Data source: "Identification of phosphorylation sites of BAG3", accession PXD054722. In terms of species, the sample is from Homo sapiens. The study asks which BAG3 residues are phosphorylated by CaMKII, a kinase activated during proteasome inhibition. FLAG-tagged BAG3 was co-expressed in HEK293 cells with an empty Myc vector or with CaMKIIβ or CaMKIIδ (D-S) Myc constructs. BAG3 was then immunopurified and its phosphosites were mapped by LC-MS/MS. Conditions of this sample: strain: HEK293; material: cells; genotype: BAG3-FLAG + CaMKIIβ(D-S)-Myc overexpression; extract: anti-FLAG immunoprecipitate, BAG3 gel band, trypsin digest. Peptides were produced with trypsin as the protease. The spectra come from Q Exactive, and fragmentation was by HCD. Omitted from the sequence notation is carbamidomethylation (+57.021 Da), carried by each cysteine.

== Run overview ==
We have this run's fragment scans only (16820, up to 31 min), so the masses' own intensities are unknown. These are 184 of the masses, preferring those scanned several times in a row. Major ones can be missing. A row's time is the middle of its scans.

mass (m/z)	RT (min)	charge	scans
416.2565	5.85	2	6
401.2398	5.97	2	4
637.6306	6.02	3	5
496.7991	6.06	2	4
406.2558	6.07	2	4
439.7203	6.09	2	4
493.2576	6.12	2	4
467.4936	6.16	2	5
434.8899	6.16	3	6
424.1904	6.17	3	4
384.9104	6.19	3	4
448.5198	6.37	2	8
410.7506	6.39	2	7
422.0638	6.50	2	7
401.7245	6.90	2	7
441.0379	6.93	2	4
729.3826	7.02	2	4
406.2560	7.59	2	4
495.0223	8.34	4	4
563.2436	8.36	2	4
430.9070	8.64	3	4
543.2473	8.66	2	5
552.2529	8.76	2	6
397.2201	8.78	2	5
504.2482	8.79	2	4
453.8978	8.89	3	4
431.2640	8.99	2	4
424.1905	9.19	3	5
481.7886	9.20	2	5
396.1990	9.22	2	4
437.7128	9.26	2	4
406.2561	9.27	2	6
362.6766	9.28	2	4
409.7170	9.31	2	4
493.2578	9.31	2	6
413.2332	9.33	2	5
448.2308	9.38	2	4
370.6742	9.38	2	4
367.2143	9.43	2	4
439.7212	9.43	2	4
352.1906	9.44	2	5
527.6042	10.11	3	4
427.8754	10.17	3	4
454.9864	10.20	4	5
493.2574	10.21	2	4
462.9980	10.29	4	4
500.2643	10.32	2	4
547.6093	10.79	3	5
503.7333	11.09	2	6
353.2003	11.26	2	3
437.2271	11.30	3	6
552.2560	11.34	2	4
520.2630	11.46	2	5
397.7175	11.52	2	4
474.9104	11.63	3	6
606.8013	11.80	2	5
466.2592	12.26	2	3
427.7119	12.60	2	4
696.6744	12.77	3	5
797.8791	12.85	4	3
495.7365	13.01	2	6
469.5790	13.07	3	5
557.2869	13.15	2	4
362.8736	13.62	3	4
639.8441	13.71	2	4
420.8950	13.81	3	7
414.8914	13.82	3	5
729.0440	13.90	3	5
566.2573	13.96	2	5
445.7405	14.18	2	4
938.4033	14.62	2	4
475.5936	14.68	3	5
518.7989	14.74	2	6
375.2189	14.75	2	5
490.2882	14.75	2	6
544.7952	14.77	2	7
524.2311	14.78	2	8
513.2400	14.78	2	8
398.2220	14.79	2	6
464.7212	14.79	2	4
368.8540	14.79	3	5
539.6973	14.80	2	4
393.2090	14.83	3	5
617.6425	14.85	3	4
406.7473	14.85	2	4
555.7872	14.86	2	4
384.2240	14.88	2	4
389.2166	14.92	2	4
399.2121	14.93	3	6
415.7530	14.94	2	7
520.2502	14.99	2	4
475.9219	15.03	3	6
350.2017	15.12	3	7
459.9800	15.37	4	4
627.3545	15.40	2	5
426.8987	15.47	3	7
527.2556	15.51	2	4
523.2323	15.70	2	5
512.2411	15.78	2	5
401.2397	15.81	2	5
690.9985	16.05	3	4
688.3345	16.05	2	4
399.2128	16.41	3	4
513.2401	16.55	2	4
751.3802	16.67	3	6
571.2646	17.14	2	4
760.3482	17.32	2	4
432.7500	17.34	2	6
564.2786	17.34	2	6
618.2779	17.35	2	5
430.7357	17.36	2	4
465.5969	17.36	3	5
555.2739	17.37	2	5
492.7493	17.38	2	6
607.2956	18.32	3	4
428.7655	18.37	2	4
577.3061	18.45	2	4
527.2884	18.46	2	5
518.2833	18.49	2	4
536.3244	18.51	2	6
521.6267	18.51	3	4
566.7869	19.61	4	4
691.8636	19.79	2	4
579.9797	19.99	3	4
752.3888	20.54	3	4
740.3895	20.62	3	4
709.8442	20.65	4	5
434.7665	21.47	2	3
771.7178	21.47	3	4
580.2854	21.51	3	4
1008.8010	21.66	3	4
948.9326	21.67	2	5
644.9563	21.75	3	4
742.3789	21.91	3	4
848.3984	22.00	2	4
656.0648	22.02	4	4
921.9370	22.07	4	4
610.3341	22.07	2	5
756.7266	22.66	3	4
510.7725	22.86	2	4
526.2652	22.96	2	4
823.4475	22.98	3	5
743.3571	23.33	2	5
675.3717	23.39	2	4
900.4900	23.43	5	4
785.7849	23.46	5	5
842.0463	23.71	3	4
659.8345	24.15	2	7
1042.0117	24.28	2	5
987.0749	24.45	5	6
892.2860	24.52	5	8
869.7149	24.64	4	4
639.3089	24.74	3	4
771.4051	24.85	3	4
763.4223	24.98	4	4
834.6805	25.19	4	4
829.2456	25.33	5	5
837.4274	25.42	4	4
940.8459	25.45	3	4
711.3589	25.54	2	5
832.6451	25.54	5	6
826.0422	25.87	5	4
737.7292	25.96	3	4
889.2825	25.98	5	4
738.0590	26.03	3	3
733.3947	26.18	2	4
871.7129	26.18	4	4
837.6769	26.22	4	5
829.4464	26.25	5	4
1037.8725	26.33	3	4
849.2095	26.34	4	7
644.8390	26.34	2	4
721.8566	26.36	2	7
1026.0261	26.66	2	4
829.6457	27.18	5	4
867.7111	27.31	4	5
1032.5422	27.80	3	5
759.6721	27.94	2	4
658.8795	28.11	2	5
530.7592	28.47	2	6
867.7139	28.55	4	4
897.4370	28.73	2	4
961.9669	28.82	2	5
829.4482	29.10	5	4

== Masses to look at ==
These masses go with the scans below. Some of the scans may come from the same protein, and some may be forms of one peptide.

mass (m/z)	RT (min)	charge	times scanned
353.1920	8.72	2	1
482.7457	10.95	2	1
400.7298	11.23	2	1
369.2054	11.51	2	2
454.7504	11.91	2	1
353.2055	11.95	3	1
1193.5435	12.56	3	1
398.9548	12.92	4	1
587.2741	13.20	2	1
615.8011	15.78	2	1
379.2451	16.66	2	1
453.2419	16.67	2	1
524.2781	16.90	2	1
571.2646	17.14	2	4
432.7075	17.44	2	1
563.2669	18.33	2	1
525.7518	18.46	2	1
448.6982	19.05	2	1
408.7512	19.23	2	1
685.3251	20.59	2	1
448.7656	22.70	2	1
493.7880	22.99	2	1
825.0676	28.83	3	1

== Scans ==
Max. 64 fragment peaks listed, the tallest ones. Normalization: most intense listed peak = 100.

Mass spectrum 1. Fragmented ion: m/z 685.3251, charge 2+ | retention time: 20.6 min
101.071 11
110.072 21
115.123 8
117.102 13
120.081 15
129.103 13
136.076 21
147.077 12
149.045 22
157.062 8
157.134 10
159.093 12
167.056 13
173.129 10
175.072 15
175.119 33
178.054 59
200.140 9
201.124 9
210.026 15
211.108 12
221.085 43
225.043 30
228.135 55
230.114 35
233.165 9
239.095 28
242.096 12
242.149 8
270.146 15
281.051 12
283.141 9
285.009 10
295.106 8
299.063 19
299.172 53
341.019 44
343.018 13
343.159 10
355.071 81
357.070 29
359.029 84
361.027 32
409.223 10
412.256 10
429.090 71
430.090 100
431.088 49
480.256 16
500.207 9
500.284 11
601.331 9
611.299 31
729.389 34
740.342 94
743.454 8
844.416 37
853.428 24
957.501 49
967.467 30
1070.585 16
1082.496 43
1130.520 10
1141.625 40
Suggested sequence: SSLDNIEMAYAR (high)
From: Nuclear pore complex protein Nup93 (NUP93, Q8N1F7)
Matched peaks: 136.08 [imm Y] | 147.08 [a2] | 157.06 [b2-18] | 175.07 [b2] | 175.12 [y1] | 270.15 [b3-18] | 343.16 [int. LDN] | 409.22 [y3] | 480.26 [y4] | 611.30 [y5] | 740.34 [y6] | 853.43 [y7] | 967.47 [y8] | 1082.50 [y9]

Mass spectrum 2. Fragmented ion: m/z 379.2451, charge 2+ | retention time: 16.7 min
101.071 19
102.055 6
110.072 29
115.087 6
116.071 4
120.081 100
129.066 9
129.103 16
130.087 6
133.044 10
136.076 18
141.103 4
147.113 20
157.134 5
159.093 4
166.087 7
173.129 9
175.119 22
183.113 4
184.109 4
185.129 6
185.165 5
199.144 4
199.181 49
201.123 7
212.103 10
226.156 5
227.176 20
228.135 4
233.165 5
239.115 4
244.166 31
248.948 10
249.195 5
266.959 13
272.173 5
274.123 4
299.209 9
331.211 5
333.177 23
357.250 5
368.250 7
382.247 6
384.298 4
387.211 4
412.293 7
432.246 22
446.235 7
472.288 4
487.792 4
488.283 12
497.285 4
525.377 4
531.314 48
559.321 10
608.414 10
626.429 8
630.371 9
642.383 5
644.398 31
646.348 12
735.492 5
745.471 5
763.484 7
Suggested sequence: ILVVGEK (high)
From: Threonine--tRNA ligase 1, cytoplasmic (TARS1, P26639) (or a close relative)
Matched peaks: 102.06 [imm E] | 129.10 [y1-18] | 130.09 [y1-17] | 147.11 [y1] | 199.18 [a2] | 227.18 [b2] | 333.18 [y3] | 432.25 [y4] | 531.31 [y5] | 644.40 [y6]

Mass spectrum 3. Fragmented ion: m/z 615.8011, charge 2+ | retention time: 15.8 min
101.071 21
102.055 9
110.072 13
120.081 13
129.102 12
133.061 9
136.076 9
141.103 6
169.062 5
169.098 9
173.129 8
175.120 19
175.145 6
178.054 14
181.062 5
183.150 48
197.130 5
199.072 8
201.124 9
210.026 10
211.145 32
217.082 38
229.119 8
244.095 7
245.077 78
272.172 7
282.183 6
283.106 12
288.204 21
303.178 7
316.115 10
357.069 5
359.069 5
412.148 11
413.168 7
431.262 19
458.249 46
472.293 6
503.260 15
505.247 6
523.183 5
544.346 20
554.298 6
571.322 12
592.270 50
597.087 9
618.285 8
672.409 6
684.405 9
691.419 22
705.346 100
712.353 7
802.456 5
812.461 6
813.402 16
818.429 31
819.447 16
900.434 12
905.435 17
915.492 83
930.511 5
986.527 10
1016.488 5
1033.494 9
Suggested sequence: DEAPIISNSER (high)
From: E3 ubiquitin-protein ligase MARCHF7 (MARCHF7, Q9H992)
Matched peaks: 102.06 [imm E] | 141.10 [int. AP-28] | 169.10 [int. AP] | 173.13 [int. IS-28] | 175.12 [y1] | 183.15 [int. PI-28] | 201.12 [int. IS] | 211.15 [int. PI] | 217.08 [a2] | 245.08 [b2] | 282.18 [int. API] | 316.12 [b3] | 413.17 [b4] | 458.25 [y8(2+)] | 592.27 [y5] | 915.49 [y8] | 986.53 [y9]

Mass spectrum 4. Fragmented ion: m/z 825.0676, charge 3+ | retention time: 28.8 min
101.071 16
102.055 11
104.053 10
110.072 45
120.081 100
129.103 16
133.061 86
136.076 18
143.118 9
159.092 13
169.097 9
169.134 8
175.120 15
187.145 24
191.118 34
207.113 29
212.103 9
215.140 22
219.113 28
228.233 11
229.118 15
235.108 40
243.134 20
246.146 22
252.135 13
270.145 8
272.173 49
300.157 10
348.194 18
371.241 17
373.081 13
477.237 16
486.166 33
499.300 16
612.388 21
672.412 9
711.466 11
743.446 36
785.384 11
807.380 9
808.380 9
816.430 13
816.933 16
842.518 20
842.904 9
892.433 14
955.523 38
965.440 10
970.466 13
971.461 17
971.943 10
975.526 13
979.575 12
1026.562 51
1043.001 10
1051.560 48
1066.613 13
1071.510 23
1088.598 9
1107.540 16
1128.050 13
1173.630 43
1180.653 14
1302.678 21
Suggested sequence: AFLGSDVVDWLYHHVEGFPER (fairly high)
From: Segment polarity protein dishevelled homolog DVL-2 (DVL2, O14641)
Matched peaks: 102.06 [imm E] | 110.07 [imm H] | 120.08 [imm F] | 136.08 [imm Y] | 159.09 [imm W] | 175.12 [y1] | 191.12 [a2] | 219.11 [b2] | 785.38 [y12(2+)] | 842.90 [y13(2+)] | 892.43 [y14(2+)] | 1043.00 [y17(2+)] | 1071.51 [y18(2+)] | 1107.54 [y9] | 1128.05 [y19(2+)]

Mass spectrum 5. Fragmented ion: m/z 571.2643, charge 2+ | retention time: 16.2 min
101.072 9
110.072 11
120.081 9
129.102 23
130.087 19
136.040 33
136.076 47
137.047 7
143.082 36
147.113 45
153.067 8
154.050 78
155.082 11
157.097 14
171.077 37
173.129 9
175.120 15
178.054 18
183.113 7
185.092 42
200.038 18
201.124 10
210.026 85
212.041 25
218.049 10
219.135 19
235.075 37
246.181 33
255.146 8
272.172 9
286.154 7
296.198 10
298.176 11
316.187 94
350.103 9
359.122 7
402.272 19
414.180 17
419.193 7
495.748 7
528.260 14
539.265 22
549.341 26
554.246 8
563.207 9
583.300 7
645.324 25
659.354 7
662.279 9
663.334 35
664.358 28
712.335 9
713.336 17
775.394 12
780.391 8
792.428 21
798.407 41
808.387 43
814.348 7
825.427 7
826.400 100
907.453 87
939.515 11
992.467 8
Suggested sequence: SM(ox)DQDFGVVK (high)
From: Segment polarity protein dishevelled homolog DVL-2 (DVL2, O14641) (or a close relative)
Matched peaks: 101.07 [imm Q] | 120.08 [imm F] | 129.10 [y1-18] | 130.09 [y1-17] | 147.11 [y1] | 171.08 [b2-64] | 235.08 [b2] | 246.18 [y2] | 350.10 [b3] | 359.12 [int. DQD] | 402.27 [y4] | 419.19 [int. DFGV] | 539.27 [parent-64(2+)] | 549.34 [y5] | 775.39 [y7-17] | 792.43 [y7] | 907.45 [y8]

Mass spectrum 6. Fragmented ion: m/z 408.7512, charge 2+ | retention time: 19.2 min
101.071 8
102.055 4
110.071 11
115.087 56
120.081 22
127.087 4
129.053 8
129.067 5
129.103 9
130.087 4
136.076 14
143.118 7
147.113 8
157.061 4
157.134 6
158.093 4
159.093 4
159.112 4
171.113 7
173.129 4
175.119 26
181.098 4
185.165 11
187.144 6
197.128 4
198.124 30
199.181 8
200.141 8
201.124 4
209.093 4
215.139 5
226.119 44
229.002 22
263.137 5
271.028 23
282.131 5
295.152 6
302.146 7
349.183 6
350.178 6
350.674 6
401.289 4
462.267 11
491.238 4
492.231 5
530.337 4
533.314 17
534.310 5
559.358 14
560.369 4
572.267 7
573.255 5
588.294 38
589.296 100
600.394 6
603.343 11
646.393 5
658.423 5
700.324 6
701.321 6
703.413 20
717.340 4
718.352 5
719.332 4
Suggested sequence: LGLALSSR (fairly high)
From: General transcription and DNA repair factor IIH helicase subunit XPD (ERCC2, P18074)
Matched peaks: 143.12 [a2] | 158.09 [y1-17] | 171.11 [b2] | 175.12 [y1] | 349.18 [y3] | 462.27 [y4] | 533.31 [y5] | 646.39 [y6] | 703.41 [y7]

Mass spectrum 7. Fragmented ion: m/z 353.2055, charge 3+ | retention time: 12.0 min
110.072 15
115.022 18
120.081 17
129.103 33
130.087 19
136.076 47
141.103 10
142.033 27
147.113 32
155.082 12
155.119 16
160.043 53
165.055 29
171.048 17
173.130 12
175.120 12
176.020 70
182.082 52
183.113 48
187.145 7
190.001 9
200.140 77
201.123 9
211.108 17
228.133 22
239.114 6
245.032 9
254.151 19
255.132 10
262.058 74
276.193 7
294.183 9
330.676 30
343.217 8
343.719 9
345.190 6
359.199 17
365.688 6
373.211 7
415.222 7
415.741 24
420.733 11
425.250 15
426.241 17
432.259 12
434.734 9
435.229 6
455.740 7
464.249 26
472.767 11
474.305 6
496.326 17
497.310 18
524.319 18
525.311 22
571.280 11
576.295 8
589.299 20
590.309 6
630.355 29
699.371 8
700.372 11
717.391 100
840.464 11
Suggested sequence: LNLSTRPEK (high)
From: Threonine--tRNA ligase 1, cytoplasmic (TARS1, P26639)
Matched peaks: 129.10 [y1-18] | 130.09 [y1-17] | 147.11 [y1] | 200.14 [a2] | 211.11 [b2-17] | 228.13 [b2] | 345.19 [int. STR] | 359.20 [y6(2+)] | 373.21 [y3] | 415.74 [y7(2+)] | 464.25 [y8-17(2+)] | 472.77 [y8(2+)] | 630.36 [y5] | 699.37 [y6-18] | 700.37 [y6-17] | 717.39 [y6]

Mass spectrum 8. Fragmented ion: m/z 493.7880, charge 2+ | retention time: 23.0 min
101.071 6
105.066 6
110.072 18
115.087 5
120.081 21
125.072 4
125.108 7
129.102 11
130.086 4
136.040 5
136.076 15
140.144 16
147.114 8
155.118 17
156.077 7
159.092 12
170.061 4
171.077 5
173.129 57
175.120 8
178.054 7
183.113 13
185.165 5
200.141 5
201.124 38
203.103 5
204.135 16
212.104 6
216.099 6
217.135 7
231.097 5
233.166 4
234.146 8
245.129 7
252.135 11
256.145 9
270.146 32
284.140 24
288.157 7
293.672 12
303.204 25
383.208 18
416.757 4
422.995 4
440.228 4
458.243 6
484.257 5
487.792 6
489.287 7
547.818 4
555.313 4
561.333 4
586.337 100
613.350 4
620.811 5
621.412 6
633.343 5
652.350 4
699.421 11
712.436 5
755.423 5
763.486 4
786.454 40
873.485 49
Suggested sequence: LSSLPWVGK (high)
From: Nuclear cap-binding protein subunit 1 (NCBP1, Q09161)
Matched peaks: 129.10 [y1-18] | 130.09 [y1-17] | 147.11 [y1] | 159.09 [imm W] | 173.13 [a2] | 183.11 [b2-18] | 201.12 [b2] | 204.14 [y2] | 256.15 [int. PW-28] | 270.15 [b3-18] | 284.14 [int. PW] | 288.16 [b3] | 293.67 [y5(2+)] | 303.20 [y3] | 383.21 [int. PWV] | 440.23 [int. PWVG] | 484.26 [int. SLPW] | 489.29 [y4] | 586.34 [y5] | 699.42 [y6] | 786.45 [y7] | 873.49 [y8]

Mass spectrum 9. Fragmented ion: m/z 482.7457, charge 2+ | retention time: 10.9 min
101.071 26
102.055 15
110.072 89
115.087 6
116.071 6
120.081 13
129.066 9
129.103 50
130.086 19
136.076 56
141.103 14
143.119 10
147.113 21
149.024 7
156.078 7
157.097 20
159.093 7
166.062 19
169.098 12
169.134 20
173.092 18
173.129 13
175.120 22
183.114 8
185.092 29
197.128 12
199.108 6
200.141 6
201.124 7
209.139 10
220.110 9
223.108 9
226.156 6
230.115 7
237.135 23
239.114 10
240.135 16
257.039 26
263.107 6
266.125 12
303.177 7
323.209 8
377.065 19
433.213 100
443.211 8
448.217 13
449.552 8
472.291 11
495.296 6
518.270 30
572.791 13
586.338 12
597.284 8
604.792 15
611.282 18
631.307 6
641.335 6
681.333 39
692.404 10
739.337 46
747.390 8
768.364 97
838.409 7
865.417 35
Suggested sequence: VPSYSQGAR (high)
From: E3 ubiquitin-protein ligase MARCHF7 (MARCHF7, Q9H992)
Matched peaks: 101.07 [imm Q] | 136.08 [imm Y] | 169.13 [a2] | 175.12 [y1] | 197.13 [b2] | 303.18 [y3] | 433.21 [y8(2+)] | 518.27 [y5] | 681.33 [y6] | 768.36 [y7] | 865.42 [y8]

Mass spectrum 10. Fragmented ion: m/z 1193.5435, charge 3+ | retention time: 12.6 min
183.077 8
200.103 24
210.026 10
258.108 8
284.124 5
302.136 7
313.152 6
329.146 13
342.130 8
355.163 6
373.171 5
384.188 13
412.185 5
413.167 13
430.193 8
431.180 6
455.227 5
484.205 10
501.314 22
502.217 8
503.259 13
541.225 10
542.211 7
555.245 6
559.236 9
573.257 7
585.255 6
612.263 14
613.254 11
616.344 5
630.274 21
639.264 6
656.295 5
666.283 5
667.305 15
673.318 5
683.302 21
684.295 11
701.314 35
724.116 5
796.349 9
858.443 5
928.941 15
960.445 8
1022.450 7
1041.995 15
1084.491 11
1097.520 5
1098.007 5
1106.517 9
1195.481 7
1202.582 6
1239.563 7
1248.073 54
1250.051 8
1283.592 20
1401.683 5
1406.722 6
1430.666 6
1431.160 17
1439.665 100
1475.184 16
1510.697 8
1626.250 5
Suggested sequence: AQETEAAPSQAPADEPEPESAAAQSQENQDTRPK (fairly high)
From: Melanoma-associated antigen D2 (MAGED2, Q9UNF1)
Matched peaks: 183.08 [b2-17] | 200.10 [b2] | 258.11 [int. QE] | 284.12 [int. PAD] | 302.14 [int. TEA] | 313.15 [int. PSQ] | 329.15 [b3] | 342.13 [int. DEP] | 355.16 [int. APAD] | 373.17 [int. TEAA] | 384.19 [int. APSQ] | 412.19 [b4-18] | 413.17 [b4-17] | 430.19 [b4] | 431.18 [int. ETEA] | 501.31 [y4] | 541.23 [b5-18] | 542.21 [b5-17] | 559.24 [b5] | 612.26 [b6-18] | 613.25 [b6-17] | 616.34 [y5] | 630.27 [b6] | 639.26 [int. PADEPE] | 673.32 [a7] | 683.30 [b7-18] | 684.30 [b7-17] | 701.31 [b7] | 858.44 [y7] | 928.94 [y17(2+)] | 1042.00 [y19(2+)] | 1084.49 [b11] | 1098.01 [y20-17(2+)] | 1106.52 [y20(2+)] | 1202.58 [y10] | 1239.56 [y23-17(2+)] | 1248.07 [y23(2+)] | 1283.59 [y24(2+)] | 1401.68 [y12] | 1430.67 [y27-18(2+)] | 1431.16 [y27-17(2+)] | 1439.67 [y27(2+)] | 1475.18 [y28(2+)] | 1510.70 [y29(2+)]

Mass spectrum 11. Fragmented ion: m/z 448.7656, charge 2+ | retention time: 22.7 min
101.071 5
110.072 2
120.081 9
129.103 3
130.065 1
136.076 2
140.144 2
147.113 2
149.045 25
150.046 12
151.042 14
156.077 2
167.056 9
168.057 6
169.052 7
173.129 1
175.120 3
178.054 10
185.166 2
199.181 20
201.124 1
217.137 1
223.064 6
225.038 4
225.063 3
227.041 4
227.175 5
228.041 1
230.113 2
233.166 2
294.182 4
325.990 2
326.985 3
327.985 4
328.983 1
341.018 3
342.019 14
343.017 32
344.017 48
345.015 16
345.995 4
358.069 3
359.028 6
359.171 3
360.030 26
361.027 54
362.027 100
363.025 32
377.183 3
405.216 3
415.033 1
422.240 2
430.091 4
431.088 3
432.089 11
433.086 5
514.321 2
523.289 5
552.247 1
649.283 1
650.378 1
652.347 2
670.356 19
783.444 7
Suggested sequence: ILFTQFK (fairly high)
From: Nuclear pore complex protein Nup93 (NUP93, Q8N1F7)
Matched peaks: 101.07 [imm Q] | 120.08 [imm F] | 129.10 [y1-18] | 147.11 [y1] | 199.18 [a2] | 227.18 [b2] | 294.18 [y2] | 405.22 [y3-17] | 422.24 [y3] | 523.29 [y4] | 652.35 [y5-18] | 670.36 [y5] | 783.44 [y6]

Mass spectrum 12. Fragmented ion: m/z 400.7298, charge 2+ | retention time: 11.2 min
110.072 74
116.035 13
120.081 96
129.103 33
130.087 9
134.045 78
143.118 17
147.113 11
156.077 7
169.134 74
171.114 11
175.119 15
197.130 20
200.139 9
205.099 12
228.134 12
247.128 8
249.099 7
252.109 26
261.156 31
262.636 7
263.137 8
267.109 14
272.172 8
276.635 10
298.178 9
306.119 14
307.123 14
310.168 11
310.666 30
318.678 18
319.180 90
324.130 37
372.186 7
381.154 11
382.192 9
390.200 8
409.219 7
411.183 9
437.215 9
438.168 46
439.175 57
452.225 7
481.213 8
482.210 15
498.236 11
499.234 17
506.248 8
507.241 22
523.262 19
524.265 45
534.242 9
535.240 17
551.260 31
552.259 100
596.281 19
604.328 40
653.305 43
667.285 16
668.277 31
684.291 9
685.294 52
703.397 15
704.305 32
Suggested sequence: PVTIENK (medium)
Matched peaks: 129.10 [y1-18] | 130.09 [y1-17] | 147.11 [y1] | 169.13 [a2] | 197.13 [b2] | 261.16 [y2] | 298.18 [b3] | 372.19 [y3-18] | 390.20 [y3] | 604.33 [y5] | 703.40 [y6]

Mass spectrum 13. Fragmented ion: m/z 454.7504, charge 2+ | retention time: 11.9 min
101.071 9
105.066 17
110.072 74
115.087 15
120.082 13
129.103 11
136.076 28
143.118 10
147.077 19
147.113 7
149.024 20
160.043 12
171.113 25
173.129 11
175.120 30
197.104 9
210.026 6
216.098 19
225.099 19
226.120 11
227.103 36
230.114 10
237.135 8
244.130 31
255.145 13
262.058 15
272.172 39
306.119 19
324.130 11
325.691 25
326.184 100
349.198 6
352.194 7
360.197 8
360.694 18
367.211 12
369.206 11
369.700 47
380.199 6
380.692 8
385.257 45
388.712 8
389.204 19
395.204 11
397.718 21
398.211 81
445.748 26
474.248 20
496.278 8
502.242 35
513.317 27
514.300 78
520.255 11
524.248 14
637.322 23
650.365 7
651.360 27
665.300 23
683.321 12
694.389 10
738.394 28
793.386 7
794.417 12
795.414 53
Suggested sequence: KEHQ(deam)PLR (fairly high)
From: Microtubule-actin cross-linking factor 1, isoforms 1/2/3/4/5 (MACF1, Q9UPN3)
Matched peaks: 110.07 [imm H] | 175.12 [y1] | 326.18 [y5(2+)] | 367.21 [a3] | 385.26 [y3] | 395.20 [b3] | 445.75 [parent-18(2+)] | 514.30 [y4] | 524.25 [b4] | 651.36 [y5]

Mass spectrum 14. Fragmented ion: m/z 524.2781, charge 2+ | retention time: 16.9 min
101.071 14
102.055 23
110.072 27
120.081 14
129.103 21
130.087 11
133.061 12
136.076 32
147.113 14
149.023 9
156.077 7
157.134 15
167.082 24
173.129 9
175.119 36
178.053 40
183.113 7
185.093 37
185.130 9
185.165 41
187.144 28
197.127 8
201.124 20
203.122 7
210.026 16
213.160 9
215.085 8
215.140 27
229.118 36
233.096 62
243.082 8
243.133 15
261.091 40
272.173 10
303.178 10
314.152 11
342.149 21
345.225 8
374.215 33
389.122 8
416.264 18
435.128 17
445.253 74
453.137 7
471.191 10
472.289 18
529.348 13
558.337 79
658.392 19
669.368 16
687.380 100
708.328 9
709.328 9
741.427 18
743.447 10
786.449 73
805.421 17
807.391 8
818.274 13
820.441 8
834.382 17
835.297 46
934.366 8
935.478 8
Suggested sequence: LEM(ox)ELAAVR (fairly high)
From: Angiomotin-like protein 1 (AMOTL1, Q8IY63)
Matched peaks: 102.06 [imm E] | 175.12 [y1] | 215.14 [a2] | 243.13 [b2] | 345.23 [y3] | 416.26 [y4] | 529.35 [y5] | 658.39 [y6] | 741.43 [y7-64] | 805.42 [y7]

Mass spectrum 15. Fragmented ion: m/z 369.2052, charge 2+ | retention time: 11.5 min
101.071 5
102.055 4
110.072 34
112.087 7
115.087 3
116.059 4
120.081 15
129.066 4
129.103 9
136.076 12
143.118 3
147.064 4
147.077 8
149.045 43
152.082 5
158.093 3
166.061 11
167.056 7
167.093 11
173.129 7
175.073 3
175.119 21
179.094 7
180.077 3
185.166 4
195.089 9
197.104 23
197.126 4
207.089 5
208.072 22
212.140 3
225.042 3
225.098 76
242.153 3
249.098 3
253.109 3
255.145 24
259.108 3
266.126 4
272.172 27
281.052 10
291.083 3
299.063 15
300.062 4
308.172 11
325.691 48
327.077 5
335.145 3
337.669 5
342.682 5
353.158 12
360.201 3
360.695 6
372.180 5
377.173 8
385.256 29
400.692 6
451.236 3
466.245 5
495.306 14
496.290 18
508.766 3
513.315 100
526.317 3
Suggested sequence: SHGAIPR (high)
From: Atos homolog protein A (ATOSA, Q32MH5)
Matched peaks: 101.07 [int. GA-28] | 110.07 [imm H] | 112.09 [imm R-17] | 129.07 [int. GA] | 158.09 [y1-17] | 167.09 [int. HG-28] | 175.12 [y1] | 195.09 [int. HG] | 197.10 [a2] | 207.09 [b2-18] | 225.10 [b2] | 255.15 [y2-17] | 266.13 [int. HGA] | 272.17 [y2] | 325.69 [y6(2+)] | 335.15 [b4-18] | 353.16 [b4] | 360.20 [parent-18(2+)] | 360.70 [parent-17(2+)] | 385.26 [y3] | 466.25 [b5] | 496.29 [y5-17] | 513.32 [y5]

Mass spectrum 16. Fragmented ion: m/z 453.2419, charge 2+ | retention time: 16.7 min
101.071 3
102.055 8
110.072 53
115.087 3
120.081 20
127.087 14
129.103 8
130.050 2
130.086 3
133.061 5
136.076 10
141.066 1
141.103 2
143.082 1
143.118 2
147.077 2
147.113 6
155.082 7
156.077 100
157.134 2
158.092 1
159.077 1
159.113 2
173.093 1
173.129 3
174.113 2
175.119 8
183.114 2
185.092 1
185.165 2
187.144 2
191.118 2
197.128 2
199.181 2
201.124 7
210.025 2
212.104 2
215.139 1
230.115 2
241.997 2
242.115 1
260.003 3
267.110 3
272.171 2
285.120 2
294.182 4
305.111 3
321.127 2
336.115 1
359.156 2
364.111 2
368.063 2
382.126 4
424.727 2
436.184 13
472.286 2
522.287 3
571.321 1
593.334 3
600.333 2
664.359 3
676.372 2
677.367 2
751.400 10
Suggested sequence: GPSAAEVFK (high)
From: Kelch repeat and BTB domain-containing protein 6 (KBTBD6, Q86V97) (or a close relative)
Matched peaks: 102.06 [imm E] | 120.08 [imm F] | 127.09 [a2] | 129.10 [y1-18] | 130.09 [y1-17] | 147.11 [y1] | 155.08 [b2] | 212.10 [int. SAA-18] | 230.12 [int. SAA] | 242.12 [b3] | 294.18 [y2] | 359.16 [int. SAAE] | 424.73 [y8(2+)] | 522.29 [y4] | 593.33 [y5] | 664.36 [y6] | 751.40 [y7]

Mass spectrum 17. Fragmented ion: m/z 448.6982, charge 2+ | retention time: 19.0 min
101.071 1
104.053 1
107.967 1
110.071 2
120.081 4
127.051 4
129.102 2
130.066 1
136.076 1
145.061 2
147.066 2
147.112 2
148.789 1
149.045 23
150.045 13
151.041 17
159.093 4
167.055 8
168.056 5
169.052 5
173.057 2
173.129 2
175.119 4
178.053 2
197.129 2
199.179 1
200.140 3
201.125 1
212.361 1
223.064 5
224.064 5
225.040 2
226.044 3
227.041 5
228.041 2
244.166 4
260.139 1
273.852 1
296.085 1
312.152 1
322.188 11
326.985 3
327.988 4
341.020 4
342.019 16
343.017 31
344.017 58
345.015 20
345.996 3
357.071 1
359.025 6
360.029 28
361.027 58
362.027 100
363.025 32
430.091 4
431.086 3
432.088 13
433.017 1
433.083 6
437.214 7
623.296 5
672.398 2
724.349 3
Suggested sequence: GDTWDFR (fairly high)
From: BLOC-2 complex member HPS6 (HPS6, Q86YV9)
Matched peaks: 120.08 [imm F] | 145.06 [a2] | 159.09 [imm W] | 173.06 [b2] | 175.12 [y1] | 312.15 [y4(2+)] | 322.19 [y2] | 437.21 [y3] | 623.30 [y4] | 724.35 [y5]

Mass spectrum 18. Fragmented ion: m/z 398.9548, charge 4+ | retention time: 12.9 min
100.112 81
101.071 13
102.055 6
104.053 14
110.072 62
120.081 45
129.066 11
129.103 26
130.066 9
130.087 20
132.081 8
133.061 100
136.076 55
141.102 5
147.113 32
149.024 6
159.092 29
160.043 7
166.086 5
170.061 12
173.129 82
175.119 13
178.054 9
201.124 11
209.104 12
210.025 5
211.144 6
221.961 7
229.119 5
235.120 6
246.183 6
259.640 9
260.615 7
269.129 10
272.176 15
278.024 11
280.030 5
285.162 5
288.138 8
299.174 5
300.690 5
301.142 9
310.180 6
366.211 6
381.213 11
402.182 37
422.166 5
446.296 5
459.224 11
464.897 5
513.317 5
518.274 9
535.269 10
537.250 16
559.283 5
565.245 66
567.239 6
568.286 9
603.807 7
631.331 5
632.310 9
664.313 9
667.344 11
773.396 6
Suggested sequence: SLWAHTELHHAYK (fairly high)
From: Plakophilin-2 (PKP2, Q99959)
Matched peaks: 102.06 [imm E] | 110.07 [imm H] | 129.10 [y1-18] | 130.09 [y1-17] | 136.08 [imm Y] | 147.11 [y1] | 159.09 [imm W] | 173.13 [a2] | 201.12 [b2] | 259.64 [y4(2+)] | 310.18 [y2] | 381.21 [y3] | 464.90 [y11(3+)] | 518.27 [y4] | 559.28 [y9-18(2+)] | 568.29 [y9(2+)] | 603.81 [y10(2+)]

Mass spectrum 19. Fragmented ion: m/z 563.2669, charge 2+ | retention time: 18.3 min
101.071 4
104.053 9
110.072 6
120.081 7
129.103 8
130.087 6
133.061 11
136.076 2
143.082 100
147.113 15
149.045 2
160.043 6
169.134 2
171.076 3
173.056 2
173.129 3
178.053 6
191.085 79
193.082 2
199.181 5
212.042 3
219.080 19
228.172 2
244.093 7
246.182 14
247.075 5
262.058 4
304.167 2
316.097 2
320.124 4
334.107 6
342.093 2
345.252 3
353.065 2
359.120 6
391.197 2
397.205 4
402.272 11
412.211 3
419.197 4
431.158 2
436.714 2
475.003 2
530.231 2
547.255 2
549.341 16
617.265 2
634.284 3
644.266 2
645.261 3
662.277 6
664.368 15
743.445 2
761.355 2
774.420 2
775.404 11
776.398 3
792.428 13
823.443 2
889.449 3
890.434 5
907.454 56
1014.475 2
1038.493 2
Compared with scan 5, this peptide measures about 15.99 Da lighter. Shared peaks include that scan's y1, y2, y4, y5, y7 and y8. Moved by the same mass: that scan's b2 to 219.08, b3 to 334.11.
Suggested sequence: SMDQDFGVVK (high)
From: Segment polarity protein dishevelled homolog DVL-2 (DVL2, O14641) (or a close relative)
Matched peaks: 101.07 [imm Q] | 104.05 [imm M] | 120.08 [imm F] | 129.10 [y1-18] | 130.09 [y1-17] | 147.11 [y1] | 191.09 [a2] | 219.08 [b2] | 228.17 [y2-18] | 244.09 [int. DQ] | 246.18 [y2] | 247.08 [int. MD] | 304.17 [int. FGV] | 316.10 [b3-18] | 320.12 [int. DFG] | 334.11 [b3] | 345.25 [y3] | 359.12 [int. DQD] | 402.27 [y4] | 419.20 [int. DFGV] | 549.34 [y5] | 664.37 [y6] | 774.42 [y7-18] | 775.40 [y7-17] | 792.43 [y7] | 889.45 [y8-18] | 890.43 [y8-17] | 907.45 [y8] | 1038.49 [y9]

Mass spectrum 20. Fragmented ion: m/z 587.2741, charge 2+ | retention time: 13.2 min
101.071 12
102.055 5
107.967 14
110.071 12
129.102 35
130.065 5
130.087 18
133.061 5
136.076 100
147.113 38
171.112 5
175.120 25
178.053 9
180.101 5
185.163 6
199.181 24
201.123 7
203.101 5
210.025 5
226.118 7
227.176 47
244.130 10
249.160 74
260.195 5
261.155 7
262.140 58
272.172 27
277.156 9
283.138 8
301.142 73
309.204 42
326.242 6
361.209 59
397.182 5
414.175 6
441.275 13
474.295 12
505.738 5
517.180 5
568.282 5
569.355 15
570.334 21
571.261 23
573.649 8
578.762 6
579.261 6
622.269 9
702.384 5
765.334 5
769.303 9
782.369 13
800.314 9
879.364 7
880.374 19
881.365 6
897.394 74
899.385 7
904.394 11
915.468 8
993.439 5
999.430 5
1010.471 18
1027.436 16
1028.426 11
Suggested sequence: YIDQEELNK, carrying a sodium ion in place of a proton (+21.982 Da) at an undetermined site (fairly high)
From: Heat shock protein HSP 90-alpha (HSP90AA1, P07900) (or a close relative)
Matched peaks: 101.07 [imm Q] | 102.06 [imm E] | 129.10 [y1-18] | 130.09 [y1-17] | 136.08 [imm Y] | 147.11 [y1] | 244.13 [y2-17] | 249.16 [a2] | 261.16 [y2] | 277.16 [b2] | 505.74 [y8(2+)] | 578.76 [parent-17(2+)] | 579.26 [parent-17(2+) 13C] | 765.33 [y6-17] | 782.37 [y6] | 800.31 [b6] | 880.37 [y7-17] | 897.39 [y7] | 993.44 [y8-17] | 1010.47 [y8] | 1027.44 [b8]

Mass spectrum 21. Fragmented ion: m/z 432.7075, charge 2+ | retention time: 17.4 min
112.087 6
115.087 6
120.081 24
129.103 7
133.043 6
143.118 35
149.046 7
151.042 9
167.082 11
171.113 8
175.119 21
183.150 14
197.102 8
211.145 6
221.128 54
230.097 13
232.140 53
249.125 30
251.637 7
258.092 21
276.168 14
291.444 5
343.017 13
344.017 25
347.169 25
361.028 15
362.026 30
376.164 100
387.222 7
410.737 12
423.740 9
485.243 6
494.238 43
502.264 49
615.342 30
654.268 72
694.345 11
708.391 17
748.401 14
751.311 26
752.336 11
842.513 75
Suggested sequence: LPCFN(deam)GR (high)
From: Segment polarity protein dishevelled homolog DVL-2 (DVL2, O14641) (or a close relative)
Matched peaks: 112.09 [imm R-17] | 120.08 [imm F] | 133.04 [imm C(cam)] | 175.12 [y1] | 183.15 [a2] | 211.15 [b2] | 230.10 [int. PC-28] | 232.14 [y2] | 258.09 [int. PC] | 347.17 [y3] | 376.16 [y6(2+)] | 494.24 [y4] | 654.27 [y5]

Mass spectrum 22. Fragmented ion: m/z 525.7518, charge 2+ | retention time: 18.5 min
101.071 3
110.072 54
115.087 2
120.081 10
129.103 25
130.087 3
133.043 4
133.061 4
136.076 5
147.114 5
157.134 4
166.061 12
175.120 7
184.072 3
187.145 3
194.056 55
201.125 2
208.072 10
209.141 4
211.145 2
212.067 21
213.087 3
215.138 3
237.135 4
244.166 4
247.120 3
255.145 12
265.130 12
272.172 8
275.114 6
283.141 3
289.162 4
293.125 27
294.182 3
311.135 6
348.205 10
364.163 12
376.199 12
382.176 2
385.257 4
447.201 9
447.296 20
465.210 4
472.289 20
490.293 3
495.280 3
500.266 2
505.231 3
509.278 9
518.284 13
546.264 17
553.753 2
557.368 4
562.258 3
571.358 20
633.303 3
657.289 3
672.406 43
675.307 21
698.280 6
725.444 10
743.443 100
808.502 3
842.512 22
Suggested sequence: NFGVSQERN (very low)
From: Methylcytosine dioxygenase TET2 (TET2, Q6N021), if the peptide is right
Matched peaks: 101.07 [imm Q] | 120.08 [imm F] | 133.06 [y1] | 289.16 [y2] | 546.26 [y4] | 633.30 [b6]

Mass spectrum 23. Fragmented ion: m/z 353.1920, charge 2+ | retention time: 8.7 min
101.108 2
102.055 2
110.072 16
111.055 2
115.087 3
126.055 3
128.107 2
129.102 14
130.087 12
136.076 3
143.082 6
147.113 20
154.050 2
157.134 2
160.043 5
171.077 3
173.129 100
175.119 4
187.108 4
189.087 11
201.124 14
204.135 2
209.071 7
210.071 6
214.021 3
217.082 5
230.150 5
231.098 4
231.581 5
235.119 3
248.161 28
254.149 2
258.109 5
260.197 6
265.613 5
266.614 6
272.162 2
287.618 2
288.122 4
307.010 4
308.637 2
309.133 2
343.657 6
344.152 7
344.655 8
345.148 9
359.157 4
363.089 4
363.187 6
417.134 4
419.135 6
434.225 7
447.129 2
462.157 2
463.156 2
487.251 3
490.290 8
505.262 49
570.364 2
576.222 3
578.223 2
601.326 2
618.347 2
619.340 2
Suggested sequence: SLAADTK (high)
From: Melanoma-associated antigen D2 (MAGED2, Q9UNF1)
Matched peaks: 101.11 [imm K] | 115.09 [int. AA-28] | 129.10 [y1-18] | 130.09 [y1-17] | 143.08 [int. AA] | 147.11 [y1] | 173.13 [a2] | 189.09 [int. DT-28] | 201.12 [b2] | 217.08 [int. DT] | 230.15 [y2-18] | 248.16 [y2] | 254.15 [b3-18] | 258.11 [int. AAD] | 272.16 [b3] | 288.12 [int. ADT] | 359.16 [int. AADT] | 363.19 [y3] | 434.23 [y4] | 487.25 [y5-18] | 505.26 [y5] | 601.33 [y6-17] | 618.35 [y6]

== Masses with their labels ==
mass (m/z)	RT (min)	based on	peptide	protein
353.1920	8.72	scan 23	SLAADTK	MAGED2
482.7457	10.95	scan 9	VPSYSQGAR	MARCHF7
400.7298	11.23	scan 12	PVTIENK (uncertain)	-
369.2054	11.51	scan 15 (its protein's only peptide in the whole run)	SHGAIPR	ATOSA (rests on one peptide)
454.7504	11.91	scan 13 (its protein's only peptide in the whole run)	KEHQ(deam)PLR	MACF1 (rests on one peptide)
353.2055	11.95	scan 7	LNLSTRPEK	TARS1
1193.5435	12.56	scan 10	AQETEAAPSQAPADEPEPESAAAQSQENQDTRPK	MAGED2
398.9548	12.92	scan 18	SLWAHTELHHAYK	PKP2
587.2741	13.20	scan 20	YIDQEELNK and a sodium ion in place of a proton (+21.982 Da), position not fixed by the fragments	HSP90AA1 (or a close relative)
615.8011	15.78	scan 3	DEAPIISNSER	MARCHF7
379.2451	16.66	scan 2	ILVVGEK	TARS1 (or a close relative)
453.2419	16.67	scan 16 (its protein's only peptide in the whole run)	GPSAAEVFK	KBTBD6 (or a close relative) (rests on one peptide)
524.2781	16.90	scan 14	LEM(ox)ELAAVR	AMOTL1
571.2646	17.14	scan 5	SM(ox)DQDFGVVK	DVL2 (or a close relative)
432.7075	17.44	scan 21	LPCFN(deam)GR	DVL2 (or a close relative)
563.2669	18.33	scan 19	SMDQDFGVVK	DVL2 (or a close relative)
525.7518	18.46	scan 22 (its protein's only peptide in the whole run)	NFGVSQERN (only a guess)	TET2, if the peptide is right (rests on one peptide)
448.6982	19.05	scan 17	GDTWDFR	HPS6
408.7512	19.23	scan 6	LGLALSSR	ERCC2
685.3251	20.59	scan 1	SSLDNIEMAYAR	NUP93
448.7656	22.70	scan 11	ILFTQFK	NUP93
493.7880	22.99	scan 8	LSSLPWVGK	NCBP1
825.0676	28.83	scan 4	AFLGSDVVDWLYHHVEGFPER	DVL2

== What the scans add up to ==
- Scans 1 and 11: 2 peptides of Nuclear pore complex protein Nup93 (NUP93, Q8N1F7). These scans cover residues 176-187 and 755-761 of its 819 residues.
- Scans 2 and 7: 2 peptides of Threonine--tRNA ligase 1, cytoplasmic (TARS1, P26639). These scans cover residues 496-504 and 673-679 of its 723 residues. 1 of the peptides could also come from a close relative.
- Scans 3 and 9: 2 peptides of E3 ubiquitin-protein ligase MARCHF7 (MARCHF7, Q9H992). These scans cover residues 177-185 and 249-259 of its 704 residues.
- Scans 4, 5, 19 and 21: 3 peptides of Segment polarity protein dishevelled homolog DVL-2 (DVL2, O14641). These scans cover residues 59-68, 78-84 and 452-472 of its 736 residues. 2 of the peptides could also come from a close relative.
- Scans 10 and 23: 2 peptides of Melanoma-associated antigen D2 (MAGED2, Q9UNF1). These scans cover residues 101-107 and 138-171 of its 606 residues.